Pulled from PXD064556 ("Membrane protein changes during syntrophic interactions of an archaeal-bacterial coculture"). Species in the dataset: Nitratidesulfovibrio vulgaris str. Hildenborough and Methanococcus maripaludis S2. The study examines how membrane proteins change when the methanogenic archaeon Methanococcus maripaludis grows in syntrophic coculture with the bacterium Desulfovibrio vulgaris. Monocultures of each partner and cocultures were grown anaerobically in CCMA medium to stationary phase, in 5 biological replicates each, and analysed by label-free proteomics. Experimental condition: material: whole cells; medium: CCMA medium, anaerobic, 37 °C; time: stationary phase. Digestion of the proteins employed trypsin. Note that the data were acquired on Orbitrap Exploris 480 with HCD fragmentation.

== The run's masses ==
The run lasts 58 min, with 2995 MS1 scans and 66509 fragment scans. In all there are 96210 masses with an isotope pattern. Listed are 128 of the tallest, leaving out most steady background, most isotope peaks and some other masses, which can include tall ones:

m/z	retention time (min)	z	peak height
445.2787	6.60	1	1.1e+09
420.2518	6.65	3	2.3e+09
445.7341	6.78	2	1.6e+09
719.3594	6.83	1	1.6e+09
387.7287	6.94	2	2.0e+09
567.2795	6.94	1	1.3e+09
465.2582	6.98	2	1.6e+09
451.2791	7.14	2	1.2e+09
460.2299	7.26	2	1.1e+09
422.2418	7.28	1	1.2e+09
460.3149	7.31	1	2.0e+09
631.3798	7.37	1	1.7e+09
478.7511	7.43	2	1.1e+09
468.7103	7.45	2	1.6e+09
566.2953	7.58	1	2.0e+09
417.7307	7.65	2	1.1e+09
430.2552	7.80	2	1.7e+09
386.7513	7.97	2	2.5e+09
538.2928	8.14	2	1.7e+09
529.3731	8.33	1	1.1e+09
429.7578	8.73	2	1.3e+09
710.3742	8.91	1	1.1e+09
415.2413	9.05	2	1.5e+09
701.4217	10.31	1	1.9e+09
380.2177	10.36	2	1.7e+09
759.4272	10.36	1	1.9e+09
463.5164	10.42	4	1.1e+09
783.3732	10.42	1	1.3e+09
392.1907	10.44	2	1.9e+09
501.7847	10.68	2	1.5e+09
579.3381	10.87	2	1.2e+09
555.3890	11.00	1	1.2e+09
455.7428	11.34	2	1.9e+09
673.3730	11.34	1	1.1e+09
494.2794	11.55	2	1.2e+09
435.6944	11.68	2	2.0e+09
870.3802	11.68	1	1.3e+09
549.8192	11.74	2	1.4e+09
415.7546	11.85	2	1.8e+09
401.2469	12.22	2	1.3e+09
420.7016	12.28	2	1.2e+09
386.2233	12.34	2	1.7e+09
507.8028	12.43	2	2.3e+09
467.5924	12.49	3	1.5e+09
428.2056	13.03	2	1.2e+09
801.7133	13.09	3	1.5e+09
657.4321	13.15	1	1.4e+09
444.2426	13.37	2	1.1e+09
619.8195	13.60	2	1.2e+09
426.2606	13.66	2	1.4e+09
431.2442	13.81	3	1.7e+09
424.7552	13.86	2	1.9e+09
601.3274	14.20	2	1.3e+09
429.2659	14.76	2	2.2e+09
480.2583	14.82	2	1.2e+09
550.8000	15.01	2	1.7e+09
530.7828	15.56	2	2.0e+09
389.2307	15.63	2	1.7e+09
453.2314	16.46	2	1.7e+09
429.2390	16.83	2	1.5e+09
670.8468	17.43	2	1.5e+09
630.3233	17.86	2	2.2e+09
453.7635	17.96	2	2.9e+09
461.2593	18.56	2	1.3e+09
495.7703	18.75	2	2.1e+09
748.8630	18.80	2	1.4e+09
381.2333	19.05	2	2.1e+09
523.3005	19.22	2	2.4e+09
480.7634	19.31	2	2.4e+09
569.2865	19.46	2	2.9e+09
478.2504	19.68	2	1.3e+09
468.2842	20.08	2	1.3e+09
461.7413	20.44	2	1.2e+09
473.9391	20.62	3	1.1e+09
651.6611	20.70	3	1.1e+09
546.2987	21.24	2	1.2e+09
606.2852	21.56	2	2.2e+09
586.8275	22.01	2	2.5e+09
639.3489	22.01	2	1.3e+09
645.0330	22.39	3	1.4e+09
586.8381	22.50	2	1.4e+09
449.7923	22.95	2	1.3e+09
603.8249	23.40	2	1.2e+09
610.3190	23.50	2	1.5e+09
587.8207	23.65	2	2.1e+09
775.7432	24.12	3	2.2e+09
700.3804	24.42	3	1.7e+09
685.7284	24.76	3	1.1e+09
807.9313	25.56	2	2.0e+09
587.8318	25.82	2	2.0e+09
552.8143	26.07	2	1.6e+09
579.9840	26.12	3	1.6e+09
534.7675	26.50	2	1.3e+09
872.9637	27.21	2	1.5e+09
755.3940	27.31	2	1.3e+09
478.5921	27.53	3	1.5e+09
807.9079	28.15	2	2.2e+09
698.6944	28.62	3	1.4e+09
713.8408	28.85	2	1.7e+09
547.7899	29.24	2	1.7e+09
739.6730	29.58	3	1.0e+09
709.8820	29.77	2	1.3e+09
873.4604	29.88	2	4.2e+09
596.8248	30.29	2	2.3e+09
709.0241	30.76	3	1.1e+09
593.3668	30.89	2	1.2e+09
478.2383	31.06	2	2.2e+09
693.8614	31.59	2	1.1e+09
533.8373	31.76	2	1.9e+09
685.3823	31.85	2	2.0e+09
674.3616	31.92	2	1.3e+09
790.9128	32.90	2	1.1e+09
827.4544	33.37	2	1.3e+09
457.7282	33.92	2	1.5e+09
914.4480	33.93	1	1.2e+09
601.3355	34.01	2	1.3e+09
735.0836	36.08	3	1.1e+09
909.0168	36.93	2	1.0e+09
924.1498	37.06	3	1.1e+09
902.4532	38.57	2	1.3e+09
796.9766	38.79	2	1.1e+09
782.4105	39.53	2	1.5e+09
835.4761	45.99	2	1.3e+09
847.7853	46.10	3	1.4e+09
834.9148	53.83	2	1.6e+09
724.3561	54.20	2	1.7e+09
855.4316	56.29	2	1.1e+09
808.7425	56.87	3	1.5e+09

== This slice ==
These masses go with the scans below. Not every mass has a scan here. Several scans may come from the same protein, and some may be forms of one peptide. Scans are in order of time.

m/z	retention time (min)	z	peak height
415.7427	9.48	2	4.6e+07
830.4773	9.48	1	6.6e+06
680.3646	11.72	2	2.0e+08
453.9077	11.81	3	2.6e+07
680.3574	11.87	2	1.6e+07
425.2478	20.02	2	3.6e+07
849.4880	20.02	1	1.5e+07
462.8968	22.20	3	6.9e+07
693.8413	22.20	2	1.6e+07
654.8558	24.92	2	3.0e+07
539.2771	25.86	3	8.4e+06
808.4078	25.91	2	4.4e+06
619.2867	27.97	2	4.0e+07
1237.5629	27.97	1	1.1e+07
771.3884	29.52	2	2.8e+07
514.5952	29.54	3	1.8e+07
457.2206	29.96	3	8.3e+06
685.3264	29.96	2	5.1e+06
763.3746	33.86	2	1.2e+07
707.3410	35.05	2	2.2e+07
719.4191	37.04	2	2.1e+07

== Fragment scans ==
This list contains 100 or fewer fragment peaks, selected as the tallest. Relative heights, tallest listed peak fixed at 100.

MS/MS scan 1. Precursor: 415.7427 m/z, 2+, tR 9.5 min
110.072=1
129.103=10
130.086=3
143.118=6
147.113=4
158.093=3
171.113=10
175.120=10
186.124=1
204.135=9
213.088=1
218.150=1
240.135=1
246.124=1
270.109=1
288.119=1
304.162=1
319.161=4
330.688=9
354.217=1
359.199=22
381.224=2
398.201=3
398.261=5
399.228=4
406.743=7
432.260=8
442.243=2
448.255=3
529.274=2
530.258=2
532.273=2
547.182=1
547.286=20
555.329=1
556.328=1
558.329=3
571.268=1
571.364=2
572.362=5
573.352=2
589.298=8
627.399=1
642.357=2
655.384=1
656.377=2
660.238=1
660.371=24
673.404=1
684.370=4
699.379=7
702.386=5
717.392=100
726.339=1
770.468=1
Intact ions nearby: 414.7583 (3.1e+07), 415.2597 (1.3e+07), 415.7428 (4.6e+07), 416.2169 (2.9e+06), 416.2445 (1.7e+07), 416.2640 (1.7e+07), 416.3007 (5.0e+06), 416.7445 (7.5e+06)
Shortlist:
  LGLDREK | very strong, 98%
Fragment annotation:
- y1-H2O, 129.10
- y1-NH3, 130.09
- a2, 143.12
- y1, 147.11
- b2, 171.11
- y5^2, 330.69
- y6^2, 359.20
- b4, 399.23
- y3, 432.26
- int GLDR, 442.24
- y4-H2O, 529.27
- y4-NH3, 530.26
- y4, 547.29
- b5, 555.33
- y5-H2O, 642.36
- a6, 656.38
- y5, 660.37
- b6, 684.37
- y6-H2O, 699.38
- y6, 717.39

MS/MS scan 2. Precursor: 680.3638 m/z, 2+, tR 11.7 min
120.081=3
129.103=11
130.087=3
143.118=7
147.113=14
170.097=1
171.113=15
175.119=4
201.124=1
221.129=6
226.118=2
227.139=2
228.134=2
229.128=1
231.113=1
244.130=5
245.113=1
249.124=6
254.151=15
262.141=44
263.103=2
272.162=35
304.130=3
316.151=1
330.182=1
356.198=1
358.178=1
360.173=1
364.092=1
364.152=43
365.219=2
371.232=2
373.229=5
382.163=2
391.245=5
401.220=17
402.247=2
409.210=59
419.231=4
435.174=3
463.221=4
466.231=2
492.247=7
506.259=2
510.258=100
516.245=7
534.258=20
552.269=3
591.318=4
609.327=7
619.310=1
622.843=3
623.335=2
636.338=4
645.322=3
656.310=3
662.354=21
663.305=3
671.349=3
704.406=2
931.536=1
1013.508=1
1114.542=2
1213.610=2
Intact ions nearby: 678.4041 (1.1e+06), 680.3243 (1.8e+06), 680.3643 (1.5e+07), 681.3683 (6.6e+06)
Shortlist:
  DGQQARPPYTVK | strong, 90%
Fragment annotation:
- y1-H2O, 129.10
- y1-NH3, 130.09
- y1, 147.11
- y11^2, 622.84
- b6, 656.31
- parent-H2O^2, 671.35
- y6, 704.41
- y8, 931.54
- b10, 1114.54
- b11, 1213.61

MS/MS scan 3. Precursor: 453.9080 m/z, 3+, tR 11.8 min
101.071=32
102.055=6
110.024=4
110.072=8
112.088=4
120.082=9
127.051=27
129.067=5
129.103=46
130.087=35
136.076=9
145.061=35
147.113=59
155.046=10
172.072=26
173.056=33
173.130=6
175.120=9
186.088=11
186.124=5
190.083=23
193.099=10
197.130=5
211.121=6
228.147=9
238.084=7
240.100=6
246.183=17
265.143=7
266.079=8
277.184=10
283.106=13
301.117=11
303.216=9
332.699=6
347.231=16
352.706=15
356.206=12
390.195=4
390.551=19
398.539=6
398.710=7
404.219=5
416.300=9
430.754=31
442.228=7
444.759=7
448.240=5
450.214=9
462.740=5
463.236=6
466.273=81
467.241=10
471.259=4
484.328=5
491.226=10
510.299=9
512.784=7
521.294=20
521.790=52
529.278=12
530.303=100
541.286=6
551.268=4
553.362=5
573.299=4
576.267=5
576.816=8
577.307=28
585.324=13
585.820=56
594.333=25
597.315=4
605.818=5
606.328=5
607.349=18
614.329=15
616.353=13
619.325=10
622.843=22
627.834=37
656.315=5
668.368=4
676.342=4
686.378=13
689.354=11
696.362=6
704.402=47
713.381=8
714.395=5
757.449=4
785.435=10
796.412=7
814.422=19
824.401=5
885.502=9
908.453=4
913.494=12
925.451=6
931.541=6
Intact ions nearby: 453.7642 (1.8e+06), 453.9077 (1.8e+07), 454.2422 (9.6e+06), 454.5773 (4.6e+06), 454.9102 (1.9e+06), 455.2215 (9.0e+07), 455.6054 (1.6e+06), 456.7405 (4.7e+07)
The same neutral mass as scan 2, at another charge and at about the same time. Recurring here: that scan's b6, y1, y6, y8 and y11^2.
Shortlist:
  DGQQARPPYTVK | very strong, 99%
Fragment annotation:
- immonium Q, 101.07
- immonium R-NH3, 112.09
- y1-H2O, 129.10
- y1-NH3, 130.09
- immonium Y, 136.08
- a2, 145.06
- y1, 147.11
- b2-H2O, 155.05
- b2, 173.06
- int GQ, 186.09
- int AR, 228.15
- y2, 246.18
- b3-H2O, 283.11
- b3, 301.12
- y3, 347.23
- y6^2, 352.71
- int QAR, 356.21
- y7^2, 430.75
- y8^2, 466.27
- y4, 510.30
- y9-H2O^2, 521.29
- y9-NH3^2, 521.79
- y9^2, 530.30
- y10-H2O^2, 585.32
- y10-NH3^2, 585.82
- y10^2, 594.33
- y5, 607.35
- y11-NH3^2, 614.33
- y11^2, 622.84
- b6, 656.32
- y6, 704.40
- y8, 931.54

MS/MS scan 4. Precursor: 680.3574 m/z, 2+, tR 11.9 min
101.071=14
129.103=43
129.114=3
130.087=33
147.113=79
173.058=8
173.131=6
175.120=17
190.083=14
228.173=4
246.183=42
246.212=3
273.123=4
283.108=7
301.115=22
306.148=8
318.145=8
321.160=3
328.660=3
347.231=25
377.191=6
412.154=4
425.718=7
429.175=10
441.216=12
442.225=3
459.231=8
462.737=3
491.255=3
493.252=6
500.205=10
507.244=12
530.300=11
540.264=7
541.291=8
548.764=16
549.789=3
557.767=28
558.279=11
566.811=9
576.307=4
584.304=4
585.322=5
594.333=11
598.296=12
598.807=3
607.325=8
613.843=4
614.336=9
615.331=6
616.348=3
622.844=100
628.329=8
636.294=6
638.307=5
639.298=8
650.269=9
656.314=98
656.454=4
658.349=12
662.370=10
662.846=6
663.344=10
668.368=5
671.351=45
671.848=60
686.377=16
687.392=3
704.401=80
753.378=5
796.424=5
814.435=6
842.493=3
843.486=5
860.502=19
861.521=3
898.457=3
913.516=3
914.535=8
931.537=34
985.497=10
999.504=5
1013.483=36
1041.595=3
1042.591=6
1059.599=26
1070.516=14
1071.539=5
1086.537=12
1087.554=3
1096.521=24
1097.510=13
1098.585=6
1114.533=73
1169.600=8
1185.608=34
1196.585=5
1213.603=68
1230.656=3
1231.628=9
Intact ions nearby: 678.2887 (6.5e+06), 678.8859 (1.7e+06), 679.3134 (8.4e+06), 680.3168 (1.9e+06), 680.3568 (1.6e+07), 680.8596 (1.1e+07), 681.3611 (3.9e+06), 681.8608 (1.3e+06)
Same neutral mass as scan 3, at another charge and at about the same time. Recurring here: scan 3's y1, y2, y3, y6, y8, y9^2, y10^2 and y11^2.
Shortlist:
  DGQQARPPYTVK | very strong, 99%
Fragment annotation:
- immonium Q, 101.07
- y1-H2O, 129.10
- immonium R, 129.11
- y1-NH3, 130.09
- y1, 147.11
- b2, 173.06
- y2-H2O, 228.17
- y2, 246.18
- a3, 273.12
- b3-H2O, 283.11
- b3, 301.12
- b6^2, 328.66
- y3, 347.23
- b7^2, 377.19
- b8^2, 425.72
- b4, 429.18
- b9^2, 507.24
- y9^2, 530.30
- b10-H2O^2, 548.76
- b10^2, 557.77
- y10-H2O^2, 585.32
- y10^2, 594.33
- b11-H2O^2, 598.30
- y11-H2O^2, 613.84
- y11-NH3^2, 614.34
- y11^2, 622.84
- b6-H2O, 638.31
- b6, 656.31
- parent-H2O^2, 671.35
- parent-NH3^2, 671.85
- y6, 704.40
- y7-H2O, 842.49
- y7, 860.50
- y8, 931.54
- b9, 1013.48
- y9-H2O, 1041.60
- y9, 1059.60
- a10, 1086.54
- b10-H2O, 1096.52
- b10-NH3, 1097.51
- b10, 1114.53
- a11, 1185.61
- b11-NH3, 1196.59
- b11, 1213.60

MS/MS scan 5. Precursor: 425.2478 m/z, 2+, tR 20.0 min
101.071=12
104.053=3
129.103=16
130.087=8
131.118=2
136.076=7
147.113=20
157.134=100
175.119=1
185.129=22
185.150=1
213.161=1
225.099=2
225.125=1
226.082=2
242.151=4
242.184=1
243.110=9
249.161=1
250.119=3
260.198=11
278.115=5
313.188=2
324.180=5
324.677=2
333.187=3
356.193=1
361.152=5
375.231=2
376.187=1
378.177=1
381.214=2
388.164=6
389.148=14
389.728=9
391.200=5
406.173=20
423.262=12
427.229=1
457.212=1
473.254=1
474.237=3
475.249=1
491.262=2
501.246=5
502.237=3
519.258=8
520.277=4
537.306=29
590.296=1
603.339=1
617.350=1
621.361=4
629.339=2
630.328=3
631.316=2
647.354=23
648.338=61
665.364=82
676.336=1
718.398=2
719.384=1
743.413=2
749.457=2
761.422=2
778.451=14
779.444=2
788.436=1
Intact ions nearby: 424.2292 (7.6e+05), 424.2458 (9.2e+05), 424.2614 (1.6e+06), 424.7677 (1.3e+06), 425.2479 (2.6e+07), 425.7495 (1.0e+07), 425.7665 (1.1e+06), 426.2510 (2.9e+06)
Shortlist:
  ALQNYLK | very strong, 99%
Fragment annotation:
- immonium Q, 101.07
- y1-H2O, 129.10
- y1-NH3, 130.09
- immonium Y, 136.08
- y1, 147.11
- a2, 157.13
- b2, 185.13
- int LQ, 242.15
- int QN, 243.11
- int NY-CO, 250.12
- y2, 260.20
- int NY, 278.12
- b3, 313.19
- y5^2, 333.19
- int LQN, 356.19
- y6-NH3^2, 381.21
- y6^2, 389.73
- int NYL, 391.20
- int QNY, 406.17
- y3, 423.26
- b4, 427.23
- int LQNY, 519.26
- y4-NH3, 520.28
- y4, 537.31
- b5, 590.30
- y5-NH3, 648.34
- y5, 665.36
- y6-NH3, 761.42
- y6, 778.45

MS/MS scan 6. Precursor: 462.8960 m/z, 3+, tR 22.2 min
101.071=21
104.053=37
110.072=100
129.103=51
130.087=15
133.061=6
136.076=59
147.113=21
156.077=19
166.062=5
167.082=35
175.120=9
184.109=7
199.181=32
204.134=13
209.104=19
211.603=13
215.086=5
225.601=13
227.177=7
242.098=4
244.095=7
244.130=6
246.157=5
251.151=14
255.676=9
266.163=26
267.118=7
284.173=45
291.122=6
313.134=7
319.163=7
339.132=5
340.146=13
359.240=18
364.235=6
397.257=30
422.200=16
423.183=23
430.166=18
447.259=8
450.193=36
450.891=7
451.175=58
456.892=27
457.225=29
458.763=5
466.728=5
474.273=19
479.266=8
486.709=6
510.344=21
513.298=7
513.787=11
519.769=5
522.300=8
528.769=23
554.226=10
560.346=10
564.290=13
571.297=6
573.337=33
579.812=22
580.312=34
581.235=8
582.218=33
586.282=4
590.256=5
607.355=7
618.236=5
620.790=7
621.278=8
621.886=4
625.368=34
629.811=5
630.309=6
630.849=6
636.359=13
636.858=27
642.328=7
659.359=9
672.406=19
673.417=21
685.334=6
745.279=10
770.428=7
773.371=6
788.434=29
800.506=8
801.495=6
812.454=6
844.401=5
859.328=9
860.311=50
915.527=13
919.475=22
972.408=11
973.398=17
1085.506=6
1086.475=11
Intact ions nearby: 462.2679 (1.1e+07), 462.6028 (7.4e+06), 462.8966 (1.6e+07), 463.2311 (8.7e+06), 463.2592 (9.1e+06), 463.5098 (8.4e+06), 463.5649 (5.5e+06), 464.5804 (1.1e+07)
Shortlist:
  QMAHMYDLLHK | very strong, 99%
Fragment annotation:
- a1, 101.07
- immonium M, 104.05
- immonium H, 110.07
- y1-H2O, 129.10
- y1-NH3, 130.09
- immonium Y, 136.08
- y1, 147.11
- int AH, 209.10
- b4-H2O^2, 225.60
- b2-H2O, 242.10
- int LH, 251.15
- y4^2, 255.68
- y2-H2O, 266.16
- y2, 284.17
- b5-H2O^2, 291.12
- b3-H2O, 313.13
- int MAH, 340.15
- int LLH, 364.24
- y3, 397.26
- b7-H2O^2, 430.17
- b4-H2O, 450.19
- b4-NH3, 451.18
- parent-H2O^3, 456.89
- parent-NH3^3, 457.23
- int DLLH, 479.27
- b8-H2O^2, 486.71
- y4, 510.34
- y8-H2O^2, 519.77
- y8^2, 528.77
- y9^2, 564.29
- b5-H2O, 581.24
- b5-NH3, 582.22
- y5-H2O, 607.36
- b10^2, 620.79
- y5, 625.37
- y10^2, 629.81
- y10^2 iso1, 630.31
- b6-NH3, 745.28
- y6-H2O, 770.43
- y6, 788.43
- b7-H2O, 859.33
- b7-NH3, 860.31
- y7, 919.48
- b8-H2O, 972.41
- b8-NH3, 973.40
- b9-H2O, 1085.51
- b9-NH3, 1086.48
Likely also present: LLDQDKVVDIAR [z=3] - y1 175.12, b2 227.18, y2 246.16, y3 359.24, y5 573.34, y6 672.41, y7 800.51, b7 812.45, y8 915.53

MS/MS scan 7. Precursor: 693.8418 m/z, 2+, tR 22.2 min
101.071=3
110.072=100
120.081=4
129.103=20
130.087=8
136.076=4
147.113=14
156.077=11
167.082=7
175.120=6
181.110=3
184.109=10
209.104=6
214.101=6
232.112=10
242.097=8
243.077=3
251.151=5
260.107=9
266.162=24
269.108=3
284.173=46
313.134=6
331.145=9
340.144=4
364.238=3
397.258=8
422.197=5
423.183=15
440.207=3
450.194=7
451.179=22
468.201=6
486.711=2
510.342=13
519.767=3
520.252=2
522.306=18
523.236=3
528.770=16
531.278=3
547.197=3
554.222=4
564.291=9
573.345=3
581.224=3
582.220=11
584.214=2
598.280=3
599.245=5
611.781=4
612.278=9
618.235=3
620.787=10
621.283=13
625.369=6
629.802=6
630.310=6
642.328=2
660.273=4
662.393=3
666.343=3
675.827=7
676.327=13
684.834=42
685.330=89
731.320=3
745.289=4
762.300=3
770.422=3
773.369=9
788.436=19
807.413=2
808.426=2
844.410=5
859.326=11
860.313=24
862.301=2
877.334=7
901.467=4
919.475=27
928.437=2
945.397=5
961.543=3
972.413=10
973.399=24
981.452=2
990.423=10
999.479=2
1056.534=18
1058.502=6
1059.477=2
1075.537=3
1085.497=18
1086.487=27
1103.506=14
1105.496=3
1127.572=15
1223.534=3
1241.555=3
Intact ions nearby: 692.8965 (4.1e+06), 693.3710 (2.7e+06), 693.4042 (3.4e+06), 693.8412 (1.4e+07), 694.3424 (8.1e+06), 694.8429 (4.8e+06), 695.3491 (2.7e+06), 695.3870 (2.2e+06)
Same neutral mass as scan 6, in a different charge state and at about the same time. Recurring here: that scan's y2, y3, y4, y5, y6, y7, y8^2 and y9^2.
Shortlist:
  QMAHMYDLLHK | very strong, 99%
Fragment annotation:
- a1, 101.07
- immonium H, 110.07
- y1-H2O, 129.10
- y1-NH3, 130.09
- immonium Y, 136.08
- y1, 147.11
- int AH-CO, 181.11
- int AH, 209.10
- a2, 232.11
- b2-H2O, 242.10
- b2-NH3, 243.08
- int LH, 251.15
- b2, 260.11
- y2-H2O, 266.16
- int HM, 269.11
- y2, 284.17
- b3-H2O, 313.13
- b3, 331.15
- int MAH, 340.14
- int LLH, 364.24
- y3, 397.26
- a4, 440.21
- b4-H2O, 450.19
- b4-NH3, 451.18
- b4, 468.20
- b8-H2O^2, 486.71
- y4, 510.34
- y8-H2O^2, 519.77
- y8-NH3^2, 520.25
- y8^2, 528.77
- int HMYD, 547.20
- y9^2, 564.29
- b5-NH3, 582.22
- b5, 599.25
- b10-H2O^2, 611.78
- b10-NH3^2, 612.28
- b10^2, 620.79
- y5, 625.37
- parent-H2O^2, 684.83
- parent-NH3^2, 685.33
- b6-NH3, 745.29
- y6-H2O, 770.42
- y6, 788.44
- b7-H2O, 859.33
- b7-NH3, 860.31
- b7, 877.33
- y7-H2O, 901.47
- y7, 919.48
- b8-H2O, 972.41
- b8-NH3, 973.40
- b8, 990.42
- y8, 1056.53
- b9-H2O, 1085.50
- b9-NH3, 1086.49
- b9, 1103.51
- y9, 1127.57
- b10-NH3, 1223.53

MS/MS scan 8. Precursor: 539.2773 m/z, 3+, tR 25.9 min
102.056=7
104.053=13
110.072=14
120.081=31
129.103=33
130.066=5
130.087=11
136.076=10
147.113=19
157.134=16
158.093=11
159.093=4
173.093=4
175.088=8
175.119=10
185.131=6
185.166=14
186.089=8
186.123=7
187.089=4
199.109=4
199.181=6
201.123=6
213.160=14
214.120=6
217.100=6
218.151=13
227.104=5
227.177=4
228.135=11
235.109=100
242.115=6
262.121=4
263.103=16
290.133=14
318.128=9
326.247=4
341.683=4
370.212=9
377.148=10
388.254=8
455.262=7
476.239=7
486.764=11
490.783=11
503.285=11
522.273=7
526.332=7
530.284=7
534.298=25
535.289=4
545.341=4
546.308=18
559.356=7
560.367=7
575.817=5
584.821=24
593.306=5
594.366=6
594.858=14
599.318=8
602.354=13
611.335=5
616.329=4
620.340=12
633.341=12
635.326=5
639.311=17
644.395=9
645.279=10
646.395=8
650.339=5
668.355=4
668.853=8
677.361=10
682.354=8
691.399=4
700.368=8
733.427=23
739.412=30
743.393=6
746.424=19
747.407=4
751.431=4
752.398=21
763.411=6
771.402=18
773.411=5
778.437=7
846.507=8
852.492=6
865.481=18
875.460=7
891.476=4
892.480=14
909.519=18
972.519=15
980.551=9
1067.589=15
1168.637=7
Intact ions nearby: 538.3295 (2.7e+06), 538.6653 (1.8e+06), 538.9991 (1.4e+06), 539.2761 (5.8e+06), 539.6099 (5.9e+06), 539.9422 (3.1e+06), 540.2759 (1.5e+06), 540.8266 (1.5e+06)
Shortlist:
  DFNATSAGIHVDGLAK | very strong, 99%
Fragment annotation:
- immonium H, 110.07
- immonium F, 120.08
- y1-H2O, 129.10
- y1-NH3, 130.09
- y1, 147.11
- int LA-CO, 157.13
- int NA-CO, 158.09
- int AT, 173.09
- int LA, 185.13
- int NA, 186.09
- y2-NH3, 201.12
- y2, 218.15
- a2, 235.11
- int FN, 262.12
- b2, 263.10
- y7^2, 370.21
- b3, 377.15
- y4, 388.25
- y9^2, 455.26
- y10^2, 490.78
- y5, 503.29
- y11^2, 534.30
- y12-H2O^2, 575.82
- y12^2, 584.82
- y6, 602.35
- y13-H2O^2, 611.34
- y13^2, 620.34
- y14-H2O^2, 668.36
- y14-NH3^2, 668.85
- y14^2, 677.36
- y7, 739.41
- y8, 852.49
- y9, 909.52
- y10, 980.55
- y11, 1067.59
- y12, 1168.64

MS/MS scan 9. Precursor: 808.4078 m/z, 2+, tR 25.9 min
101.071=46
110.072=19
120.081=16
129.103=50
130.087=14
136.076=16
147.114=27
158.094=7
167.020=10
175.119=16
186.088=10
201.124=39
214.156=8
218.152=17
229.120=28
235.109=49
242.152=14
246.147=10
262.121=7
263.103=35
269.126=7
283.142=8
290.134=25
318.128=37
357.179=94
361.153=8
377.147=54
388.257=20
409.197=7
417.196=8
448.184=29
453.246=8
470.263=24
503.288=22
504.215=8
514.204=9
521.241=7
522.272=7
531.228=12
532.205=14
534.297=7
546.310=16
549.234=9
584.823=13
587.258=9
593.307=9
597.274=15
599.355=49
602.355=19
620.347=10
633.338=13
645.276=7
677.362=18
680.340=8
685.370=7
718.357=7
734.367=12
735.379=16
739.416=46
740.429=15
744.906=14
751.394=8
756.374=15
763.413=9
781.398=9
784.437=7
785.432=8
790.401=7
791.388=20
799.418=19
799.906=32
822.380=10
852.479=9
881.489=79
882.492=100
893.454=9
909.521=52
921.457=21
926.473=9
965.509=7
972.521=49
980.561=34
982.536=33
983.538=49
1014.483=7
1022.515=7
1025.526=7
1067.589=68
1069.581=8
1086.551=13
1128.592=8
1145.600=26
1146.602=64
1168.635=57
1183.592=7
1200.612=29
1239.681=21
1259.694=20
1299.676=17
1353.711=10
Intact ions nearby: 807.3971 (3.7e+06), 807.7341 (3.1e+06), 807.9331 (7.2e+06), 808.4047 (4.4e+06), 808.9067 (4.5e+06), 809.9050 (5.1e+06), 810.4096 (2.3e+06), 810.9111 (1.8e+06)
Same neutral mass as scan 8, at another charge and at about the same time. The peaks in common include that scan's y9, y10, y11, y11^2, y12, y12^2, y13^2 and y14^2.
Shortlist:
  DFNATSAGIHVDGLAK | very strong, 99%
Fragment annotation:
- immonium H, 110.07
- immonium F, 120.08
- y1-H2O, 129.10
- y1-NH3, 130.09
- y1, 147.11
- y2-NH3, 201.12
- y2, 218.15
- a2, 235.11
- int AGI, 242.15
- b2, 263.10
- b3, 377.15
- y4, 388.26
- b4, 448.18
- y5, 503.29
- a5, 521.24
- b5-H2O, 531.23
- b5-NH3, 532.21
- y11^2, 534.30
- b5, 549.23
- y12^2, 584.82
- y6, 602.36
- y13^2, 620.35
- y14^2, 677.36
- y7, 739.42
- parent-H2O^2, 799.42
- parent-NH3^2, 799.91
- y9, 909.52
- y10, 980.56
- b10, 1014.48
- y11, 1067.59
- y12, 1168.64
- y13, 1239.68
- y14, 1353.71
Likely also present: DLQIYTPGQPQGAVK [z=2] - b2 229.12, b3 357.18, b4 470.26, y6 599.36, y8 784.44, y9 881.49, y10 982.54, y11 1145.60

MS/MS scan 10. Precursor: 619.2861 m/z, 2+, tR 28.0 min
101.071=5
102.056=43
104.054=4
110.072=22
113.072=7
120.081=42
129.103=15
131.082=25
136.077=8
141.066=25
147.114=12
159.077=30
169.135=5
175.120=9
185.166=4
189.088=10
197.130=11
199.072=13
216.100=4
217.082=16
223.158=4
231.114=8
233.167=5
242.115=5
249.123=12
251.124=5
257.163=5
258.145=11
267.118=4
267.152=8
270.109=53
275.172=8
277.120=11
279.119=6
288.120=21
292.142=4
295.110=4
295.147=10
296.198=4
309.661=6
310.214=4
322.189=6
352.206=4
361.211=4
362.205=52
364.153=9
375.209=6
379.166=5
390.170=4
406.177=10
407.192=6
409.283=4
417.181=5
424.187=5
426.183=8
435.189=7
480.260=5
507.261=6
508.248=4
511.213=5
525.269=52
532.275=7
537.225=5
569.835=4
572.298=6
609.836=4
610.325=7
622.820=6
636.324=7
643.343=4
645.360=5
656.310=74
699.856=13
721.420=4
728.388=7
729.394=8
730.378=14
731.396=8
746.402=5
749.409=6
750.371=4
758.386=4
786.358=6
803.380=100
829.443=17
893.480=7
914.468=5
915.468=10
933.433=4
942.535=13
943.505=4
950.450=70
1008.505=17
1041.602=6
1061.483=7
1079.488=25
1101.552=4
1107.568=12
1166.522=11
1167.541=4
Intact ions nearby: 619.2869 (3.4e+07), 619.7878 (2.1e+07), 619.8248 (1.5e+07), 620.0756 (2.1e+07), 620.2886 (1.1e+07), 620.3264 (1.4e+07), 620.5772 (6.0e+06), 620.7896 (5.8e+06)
Shortlist:
  ASEFFMYSQK | very strong, 99%
Fragment annotation:
- immonium Q, 101.07
- immonium E, 102.06
- immonium M, 104.05
- immonium F, 120.08
- y1-H2O, 129.10
- a2, 131.08
- immonium Y, 136.08
- b2-H2O, 141.07
- y1, 147.11
- b2, 159.08
- int SE-CO, 189.09
- int SE-H2O, 199.07
- int SQ, 216.10
- int SE, 217.08
- int EF-CO, 249.12
- int FM-CO, 251.12
- y2-H2O, 257.16
- y2-NH3, 258.15
- int MY-CO, 267.12
- int FF-CO, 267.15
- b3-H2O, 270.11
- y2, 275.17
- int EF, 277.12
- int FM, 279.12
- b3, 288.12
- int MY, 295.11
- int FF, 295.15
- y3, 362.21
- int SEF, 364.15
- int YSQ, 379.17
- int EFF-H2O, 406.18
- a4, 407.19
- b4-H2O, 417.18
- int EFF, 424.19
- b4, 435.19
- y4-H2O, 507.26
- y4-NH3, 508.25
- y4, 525.27
- y5, 656.31
- y6-NH3, 786.36
- y6, 803.38
- y7, 950.45
- y8-H2O, 1061.48
- y8, 1079.49
- y9, 1166.52
Likely also present: EHRVNIIDTPGHVDFTIEVER [z=4] - y1 175.12, y4 532.28, b5 636.32, y5 645.36, y6 746.40, b6 749.41, y7 893.48, y8 1008.51, y9 1107.57

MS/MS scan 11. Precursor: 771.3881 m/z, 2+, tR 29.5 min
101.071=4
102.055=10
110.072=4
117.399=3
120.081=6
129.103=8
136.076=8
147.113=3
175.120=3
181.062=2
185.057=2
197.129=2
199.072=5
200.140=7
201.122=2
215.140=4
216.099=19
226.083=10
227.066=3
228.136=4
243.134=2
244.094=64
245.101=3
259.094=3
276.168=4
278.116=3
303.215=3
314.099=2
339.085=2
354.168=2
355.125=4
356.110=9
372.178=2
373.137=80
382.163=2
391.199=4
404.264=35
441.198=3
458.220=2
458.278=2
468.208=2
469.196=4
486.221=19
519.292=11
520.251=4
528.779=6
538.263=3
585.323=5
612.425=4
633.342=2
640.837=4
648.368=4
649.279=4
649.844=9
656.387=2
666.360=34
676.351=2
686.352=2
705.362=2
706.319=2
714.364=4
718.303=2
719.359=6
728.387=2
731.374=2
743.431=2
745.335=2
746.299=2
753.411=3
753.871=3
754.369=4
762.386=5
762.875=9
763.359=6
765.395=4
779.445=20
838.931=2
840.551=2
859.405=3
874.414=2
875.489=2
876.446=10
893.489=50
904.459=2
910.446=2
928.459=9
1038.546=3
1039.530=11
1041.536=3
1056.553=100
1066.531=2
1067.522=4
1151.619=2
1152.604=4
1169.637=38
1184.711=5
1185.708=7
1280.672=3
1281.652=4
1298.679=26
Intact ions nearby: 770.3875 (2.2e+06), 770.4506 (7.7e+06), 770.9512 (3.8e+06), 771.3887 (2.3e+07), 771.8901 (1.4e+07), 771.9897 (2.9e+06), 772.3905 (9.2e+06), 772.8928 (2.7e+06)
Shortlist:
  NEEIYNIFDTRK | very strong, 99%
Fragment annotation:
- immonium E, 102.06
- immonium F, 120.08
- y1-H2O, 129.10
- immonium Y, 136.08
- y1, 147.11
- int NI-CO, 200.14
- int EI-CO, 215.14
- a2, 216.10
- b2-H2O, 226.08
- b2-NH3, 227.07
- int NI, 228.14
- int EI, 243.13
- b2, 244.09
- int EE, 259.09
- int YN, 278.12
- y2, 303.22
- int EEI-H2O, 354.17
- b3-H2O, 355.13
- b3-NH3, 356.11
- int EEI, 372.18
- b3, 373.14
- int IYN, 391.20
- y3, 404.26
- b4-H2O, 468.21
- b4-NH3, 469.20
- b4, 486.22
- y4, 519.29
- int FDTR, 520.25
- y8^2, 528.78
- y9^2, 585.32
- y10-H2O^2, 640.84
- y10^2, 649.84
- y5, 666.36
- y11-H2O^2, 705.36
- y11^2, 714.36
- b6-NH3, 746.30
- parent-H2O^2, 762.39
- parent-NH3^2, 762.88
- y6, 779.45
- y7, 893.49
- y8-H2O, 1038.55
- y8-NH3, 1039.53
- y8, 1056.55
- y9-H2O, 1151.62
- y9-NH3, 1152.60
- y9, 1169.64
- y10-H2O, 1280.67
- y10-NH3, 1281.65
- y10, 1298.68

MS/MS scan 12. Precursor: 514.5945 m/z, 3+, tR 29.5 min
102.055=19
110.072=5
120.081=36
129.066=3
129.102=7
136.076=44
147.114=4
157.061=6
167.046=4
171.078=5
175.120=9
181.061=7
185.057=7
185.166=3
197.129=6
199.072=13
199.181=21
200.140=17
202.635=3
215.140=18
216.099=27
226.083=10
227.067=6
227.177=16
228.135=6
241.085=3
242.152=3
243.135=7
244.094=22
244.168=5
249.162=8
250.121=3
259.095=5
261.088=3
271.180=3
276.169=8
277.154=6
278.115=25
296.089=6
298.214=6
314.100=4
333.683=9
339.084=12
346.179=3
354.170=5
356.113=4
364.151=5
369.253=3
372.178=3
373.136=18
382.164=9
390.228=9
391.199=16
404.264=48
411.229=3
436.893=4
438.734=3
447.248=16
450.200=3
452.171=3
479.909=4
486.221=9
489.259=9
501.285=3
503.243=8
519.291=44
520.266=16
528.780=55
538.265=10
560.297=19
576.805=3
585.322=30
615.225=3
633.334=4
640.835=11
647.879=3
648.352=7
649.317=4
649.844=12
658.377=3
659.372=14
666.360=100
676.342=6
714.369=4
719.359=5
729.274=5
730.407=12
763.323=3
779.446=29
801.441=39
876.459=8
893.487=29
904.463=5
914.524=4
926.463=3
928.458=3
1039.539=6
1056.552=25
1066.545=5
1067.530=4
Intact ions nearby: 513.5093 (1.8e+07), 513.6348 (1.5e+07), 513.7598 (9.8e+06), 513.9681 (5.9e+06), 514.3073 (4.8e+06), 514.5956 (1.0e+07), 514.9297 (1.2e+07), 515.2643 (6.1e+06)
The same neutral mass as scan 11, in a different charge state and at about the same time. Shared peaks include that scan's y5, y6, y7, y8, y8^2, y9^2, y10^2 and y11^2.
Shortlist:
  NEEIYNIFDTRK | very strong, 99%
Fragment annotation:
- immonium E, 102.06
- immonium F, 120.08
- y1-H2O, 129.10
- immonium Y, 136.08
- y1, 147.11
- int NI-CO, 200.14
- y3^2, 202.64
- int EI-CO, 215.14
- a2, 216.10
- b2-H2O, 226.08
- b2-NH3, 227.07
- int NI, 228.14
- int EE-H2O, 241.09
- int EI, 243.14
- b2, 244.09
- int IY-CO, 249.16
- int YN-CO, 250.12
- int EE, 259.10
- int IY, 277.15
- int YN, 278.12
- y5^2, 333.68
- int EEI-H2O, 354.17
- b3-NH3, 356.11
- int FDT, 364.15
- int EEI, 372.18
- b3, 373.14
- y6^2, 390.23
- int IYN, 391.20
- y3, 404.26
- y7-NH3^2, 438.73
- y7^2, 447.25
- b4, 486.22
- y4-H2O, 501.29
- y4, 519.29
- y8-NH3^2, 520.27
- y8^2, 528.78
- int YNIF, 538.27
- y9-NH3^2, 576.81
- y9^2, 585.32
- y10-H2O^2, 640.84
- y5-H2O, 648.35
- y10^2, 649.84
- y5, 666.36
- y11^2, 714.37
- b6, 763.32
- y6, 779.45
- y7-NH3, 876.46
- y7, 893.49
- y8, 1056.55

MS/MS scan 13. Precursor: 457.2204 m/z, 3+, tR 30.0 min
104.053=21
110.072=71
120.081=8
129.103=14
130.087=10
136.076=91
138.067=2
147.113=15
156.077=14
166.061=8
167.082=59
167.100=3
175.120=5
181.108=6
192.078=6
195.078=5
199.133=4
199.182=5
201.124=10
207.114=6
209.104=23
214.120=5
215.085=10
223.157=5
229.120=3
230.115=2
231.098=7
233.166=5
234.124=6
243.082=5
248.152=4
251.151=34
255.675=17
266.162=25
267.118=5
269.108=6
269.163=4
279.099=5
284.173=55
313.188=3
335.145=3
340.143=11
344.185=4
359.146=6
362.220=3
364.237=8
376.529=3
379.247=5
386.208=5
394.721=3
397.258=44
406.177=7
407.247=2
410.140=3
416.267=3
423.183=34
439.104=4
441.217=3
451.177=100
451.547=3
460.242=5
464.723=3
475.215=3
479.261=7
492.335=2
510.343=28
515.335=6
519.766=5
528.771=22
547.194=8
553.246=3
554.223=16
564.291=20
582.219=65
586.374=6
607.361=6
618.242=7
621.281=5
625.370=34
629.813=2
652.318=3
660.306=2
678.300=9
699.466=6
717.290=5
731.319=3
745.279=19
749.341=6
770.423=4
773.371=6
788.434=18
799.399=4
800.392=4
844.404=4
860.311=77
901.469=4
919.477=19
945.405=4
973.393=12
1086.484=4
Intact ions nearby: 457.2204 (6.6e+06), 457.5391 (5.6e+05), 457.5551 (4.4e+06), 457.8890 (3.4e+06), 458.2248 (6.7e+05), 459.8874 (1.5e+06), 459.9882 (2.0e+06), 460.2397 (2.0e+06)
Compared with scan 6, the neutral mass is about 17.03 Da lighter. Recurring here: scan 6's y4, y4^2, y5, y6, y7, y8^2, y9^2 and y10^2.
Shortlist:
  [-17.0265]-QMAHMYDLLHK | very strong, 99%
Fragment annotation:
- immonium M, 104.05
- immonium H, 110.07
- y1-H2O, 129.10
- y1-NH3, 130.09
- immonium Y, 136.08
- y1, 147.11
- int AH-CO, 181.11
- y3^2, 199.13
- int DL-CO, 201.12
- int AH, 209.10
- a2, 215.09
- int LH-CO, 223.16
- int DL, 229.12
- b2, 243.08
- int LH, 251.15
- y4^2, 255.68
- y2-H2O, 266.16
- int HM, 269.11
- int YD, 279.10
- y2, 284.17
- y5^2, 313.19
- int MAH, 340.14
- int LLH, 364.24
- y9^3, 376.53
- y3-H2O, 379.25
- y6-NH3^2, 386.21
- y6^2, 394.72
- y3, 397.26
- int MYD, 410.14
- a4, 423.18
- b4, 451.18
- parent-NH3^3, 451.55
- y7^2, 460.24
- int DLLH, 479.26
- y4-H2O, 492.34
- y4, 510.34
- y8-H2O^2, 519.77
- y8^2, 528.77
- a5, 554.22
- y9^2, 564.29
- b5, 582.22
- y5-H2O, 607.36
- y5, 625.37
- y10^2, 629.81
- a6, 717.29
- b6, 745.28
- y6-H2O, 770.42
- y6, 788.43
- b7, 860.31
- y7-H2O, 901.47
- y7, 919.48
- a8, 945.41
- b8, 973.39
- b9, 1086.48

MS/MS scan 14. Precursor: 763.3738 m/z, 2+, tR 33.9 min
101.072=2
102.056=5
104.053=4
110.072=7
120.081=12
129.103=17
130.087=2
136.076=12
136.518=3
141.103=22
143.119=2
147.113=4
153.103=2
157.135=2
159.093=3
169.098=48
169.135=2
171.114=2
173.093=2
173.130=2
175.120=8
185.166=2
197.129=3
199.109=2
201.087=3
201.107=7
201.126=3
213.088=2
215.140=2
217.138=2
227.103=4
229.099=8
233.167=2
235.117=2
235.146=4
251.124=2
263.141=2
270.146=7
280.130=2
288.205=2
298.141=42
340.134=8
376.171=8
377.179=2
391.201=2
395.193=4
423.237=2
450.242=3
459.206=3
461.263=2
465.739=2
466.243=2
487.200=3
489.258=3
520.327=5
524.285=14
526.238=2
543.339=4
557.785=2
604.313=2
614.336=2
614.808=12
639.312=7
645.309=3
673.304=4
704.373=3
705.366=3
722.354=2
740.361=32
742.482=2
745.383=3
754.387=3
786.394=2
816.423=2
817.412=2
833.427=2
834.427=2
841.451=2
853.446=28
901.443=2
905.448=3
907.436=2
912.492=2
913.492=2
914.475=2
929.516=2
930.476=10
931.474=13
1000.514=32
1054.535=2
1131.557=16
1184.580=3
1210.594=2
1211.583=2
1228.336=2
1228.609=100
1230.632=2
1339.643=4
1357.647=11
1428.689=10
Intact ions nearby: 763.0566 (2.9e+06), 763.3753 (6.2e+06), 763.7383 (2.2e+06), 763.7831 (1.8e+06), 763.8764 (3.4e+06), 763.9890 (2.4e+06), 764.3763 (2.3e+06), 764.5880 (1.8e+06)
Shortlist:
  PAEPMFITDTTFR | very strong, 99%
Fragment annotation:
- immonium E, 102.06
- immonium M, 104.05
- immonium F, 120.08
- a2, 141.10
- b2, 169.10
- int AE-CO, 173.09
- y1, 175.12
- int IT-H2O, 197.13
- int EP-CO, 199.11
- int AE, 201.09
- int PM-CO, 201.11
- int IT, 215.14
- int EP, 227.10
- int PM, 229.10
- a3, 270.15
- b3-H2O, 280.13
- b3, 298.14
- int PMF, 376.17
- b4-H2O, 377.18
- b4, 395.19
- y3, 423.24
- int PMFI, 489.26
- y4, 524.29
- b5, 526.24
- y10^2, 614.81
- y5, 639.31
- a6, 645.31
- b6, 673.30
- y6-H2O, 722.35
- y6, 740.36
- b7, 786.39
- y7, 853.45
- y8, 1000.51
- y9, 1131.56
- y10-H2O, 1210.59
- y10-NH3, 1211.58
- y10, 1228.61
- y11-H2O, 1339.64
- y11, 1357.65
- y12, 1428.69

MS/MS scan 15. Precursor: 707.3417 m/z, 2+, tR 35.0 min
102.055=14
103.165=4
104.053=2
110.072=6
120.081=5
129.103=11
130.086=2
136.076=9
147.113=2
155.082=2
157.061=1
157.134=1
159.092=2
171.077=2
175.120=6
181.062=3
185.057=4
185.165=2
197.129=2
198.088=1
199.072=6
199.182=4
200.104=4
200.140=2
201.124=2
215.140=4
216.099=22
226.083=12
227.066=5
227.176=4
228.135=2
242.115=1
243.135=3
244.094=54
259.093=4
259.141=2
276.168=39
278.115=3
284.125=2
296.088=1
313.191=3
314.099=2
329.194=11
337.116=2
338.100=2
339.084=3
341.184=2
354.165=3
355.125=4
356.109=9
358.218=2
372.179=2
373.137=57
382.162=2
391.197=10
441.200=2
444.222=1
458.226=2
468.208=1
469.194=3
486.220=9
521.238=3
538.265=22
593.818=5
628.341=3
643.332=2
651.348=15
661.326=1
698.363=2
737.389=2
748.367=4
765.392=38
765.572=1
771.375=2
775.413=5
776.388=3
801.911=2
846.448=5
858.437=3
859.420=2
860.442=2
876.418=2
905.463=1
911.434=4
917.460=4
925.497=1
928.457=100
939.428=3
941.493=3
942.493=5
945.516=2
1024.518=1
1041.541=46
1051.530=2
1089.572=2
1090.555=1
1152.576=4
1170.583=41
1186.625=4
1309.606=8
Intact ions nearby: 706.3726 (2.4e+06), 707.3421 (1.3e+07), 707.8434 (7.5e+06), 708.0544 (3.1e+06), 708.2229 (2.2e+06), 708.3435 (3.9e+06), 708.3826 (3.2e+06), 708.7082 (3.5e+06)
Compared with scan 11, the neutral mass is about 128.09 Da lighter. The peaks in common include that scan's b2, b3 and b4. Shifted by that mass: that scan's y2 to 175.12 (y1 here), y3 to 276.17 (y2 here), y4 to 391.20 (y3 here), y5 to 538.27 (y4 here), y6 to 651.35 (y5 here).
Shortlist:
  NEEIYNIFDTR | very strong, 99%
Fragment annotation:
- immonium E, 102.06
- immonium F, 120.08
- immonium Y, 136.08
- y1, 175.12
- int NI-CO, 200.14
- int EI-CO, 215.14
- a2, 216.10
- b2-H2O, 226.08
- b2-NH3, 227.07
- int NI, 228.14
- int EI, 243.14
- b2, 244.09
- int EE, 259.09
- y2-NH3, 259.14
- y2, 276.17
- int YN, 278.12
- int EEI-H2O, 354.17
- b3-H2O, 355.13
- b3-NH3, 356.11
- int EEI, 372.18
- b3, 373.14
- y3, 391.20
- a4, 458.23
- b4-H2O, 468.21
- b4-NH3, 469.19
- b4, 486.22
- y4-NH3, 521.24
- y4, 538.27
- y5, 651.35
- y6-NH3, 748.37
- y6, 765.39
- b7, 876.42
- y7-NH3, 911.43
- y7, 928.46
- y8-NH3, 1024.52
- y8, 1041.54
- y9-H2O, 1152.58
- y9, 1170.58
Likely also present: ILPGSVAFALDPGR [z=2] - b2 227.18, y3 329.19, y4 444.22, y6 628.34, y7 775.41, y8 846.45, y9 945.52, y11 1089.57, y12 1186.63

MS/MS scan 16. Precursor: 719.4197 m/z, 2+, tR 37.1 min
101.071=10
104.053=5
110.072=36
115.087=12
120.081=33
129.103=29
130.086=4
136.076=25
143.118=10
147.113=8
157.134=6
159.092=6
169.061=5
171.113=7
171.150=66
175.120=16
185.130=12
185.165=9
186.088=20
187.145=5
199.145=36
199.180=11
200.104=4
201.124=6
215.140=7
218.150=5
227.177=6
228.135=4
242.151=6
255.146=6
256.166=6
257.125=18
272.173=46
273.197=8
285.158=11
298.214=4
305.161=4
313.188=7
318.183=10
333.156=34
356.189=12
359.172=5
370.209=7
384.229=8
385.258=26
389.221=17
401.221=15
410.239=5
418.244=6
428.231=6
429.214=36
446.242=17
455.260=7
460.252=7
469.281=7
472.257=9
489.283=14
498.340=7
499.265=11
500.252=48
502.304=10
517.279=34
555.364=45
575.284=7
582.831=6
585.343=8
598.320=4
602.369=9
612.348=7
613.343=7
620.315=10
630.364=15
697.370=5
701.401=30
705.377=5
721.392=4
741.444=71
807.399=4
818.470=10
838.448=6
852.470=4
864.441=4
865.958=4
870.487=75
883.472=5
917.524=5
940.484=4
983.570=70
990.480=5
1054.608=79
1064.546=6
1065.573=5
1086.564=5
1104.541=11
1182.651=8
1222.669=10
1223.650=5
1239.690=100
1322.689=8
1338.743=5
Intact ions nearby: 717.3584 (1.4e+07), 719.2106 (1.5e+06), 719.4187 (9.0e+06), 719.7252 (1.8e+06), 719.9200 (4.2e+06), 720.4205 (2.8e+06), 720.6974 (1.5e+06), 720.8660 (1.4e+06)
Shortlist:
  VVGQALEWGIIPR | very strong, 99%
Fragment annotation:
- immonium Q, 101.07
- int GI-CO, 143.12
- int AL-CO, 157.13
- immonium W, 159.09
- int GI, 171.11
- a2, 171.15
- y1, 175.12
- int AL, 185.13
- int GQ, 186.09
- b2, 199.15
- int II-CO, 199.18
- int QA, 200.10
- int II, 227.18
- y2-NH3, 255.15
- b3, 256.17
- int GQA, 257.13
- y2, 272.17
- int VGQ, 285.16
- int QAL, 313.19
- int GQAL, 370.21
- b4, 384.23
- y3, 385.26
- int LEW, 429.21
- b5, 455.26
- y4, 498.34
- int ALEW, 500.25
- y5, 555.36
- y10-H2O^2, 582.83
- y6, 741.44
- y7-H2O, 852.47
- y7, 870.49
- b8, 883.47
- b9, 940.48
- y8, 983.57
- y9, 1054.61
- y11-NH3, 1222.67
- y11, 1239.69
- y12, 1338.74

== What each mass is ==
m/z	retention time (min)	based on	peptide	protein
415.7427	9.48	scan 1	LGLDREK	HMGL-like domain protein (Q72F17)
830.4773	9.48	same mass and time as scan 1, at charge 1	LGLDREK	HMGL-like domain protein (Q72F17)
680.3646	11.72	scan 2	DGQQARPPYTVK	HMGL-like domain protein (Q72F17)
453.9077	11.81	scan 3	DGQQARPPYTVK	HMGL-like domain protein (Q72F17)
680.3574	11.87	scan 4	DGQQARPPYTVK	HMGL-like domain protein (Q72F17)
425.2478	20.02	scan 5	ALQNYLK	HMGL-like domain protein (Q72F17)
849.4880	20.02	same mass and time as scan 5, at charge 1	ALQNYLK	HMGL-like domain protein (Q72F17)
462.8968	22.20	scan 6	QMAHMYDLLHK	HMGL-like domain protein (Q72F17)
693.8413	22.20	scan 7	QMAHMYDLLHK	HMGL-like domain protein (Q72F17)
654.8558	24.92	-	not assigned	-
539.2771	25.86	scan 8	DFNATSAGIHVDGLAK	HMGL-like domain protein (Q72F17)
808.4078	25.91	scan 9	DFNATSAGIHVDGLAK	HMGL-like domain protein (Q72F17)
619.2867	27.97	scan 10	ASEFFMYSQK	HMGL-like domain protein (Q72F17)
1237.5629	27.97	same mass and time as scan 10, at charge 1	ASEFFMYSQK	HMGL-like domain protein (Q72F17)
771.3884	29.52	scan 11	NEEIYNIFDTRK	HMGL-like domain protein (Q72F17)
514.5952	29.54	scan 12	NEEIYNIFDTRK	HMGL-like domain protein (Q72F17)
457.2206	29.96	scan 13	[-17.0265]-QMAHMYDLLHK	HMGL-like domain protein (Q72F17)
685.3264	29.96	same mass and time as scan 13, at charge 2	[-17.0265]-QMAHMYDLLHK	HMGL-like domain protein (Q72F17)
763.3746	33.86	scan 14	PAEPMFITDTTFR	HMGL-like domain protein (Q72F17)
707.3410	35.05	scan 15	NEEIYNIFDTR	HMGL-like domain protein (Q72F17)
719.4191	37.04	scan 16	VVGQALEWGIIPR	HMGL-like domain protein (Q72F17)

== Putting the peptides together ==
- Scans 1, 2, 3, 4, 5, 6, 7, 8, 9, 10, 11, 12, 13, 14, 15 and 16: 10 peptides of HMGL-like domain protein (DVU_0398, Q72F17, Nitratidesulfovibrio vulgaris). These scans cover residues 47-82, 92-101, 156-182 and 345-372 of its 608 residues.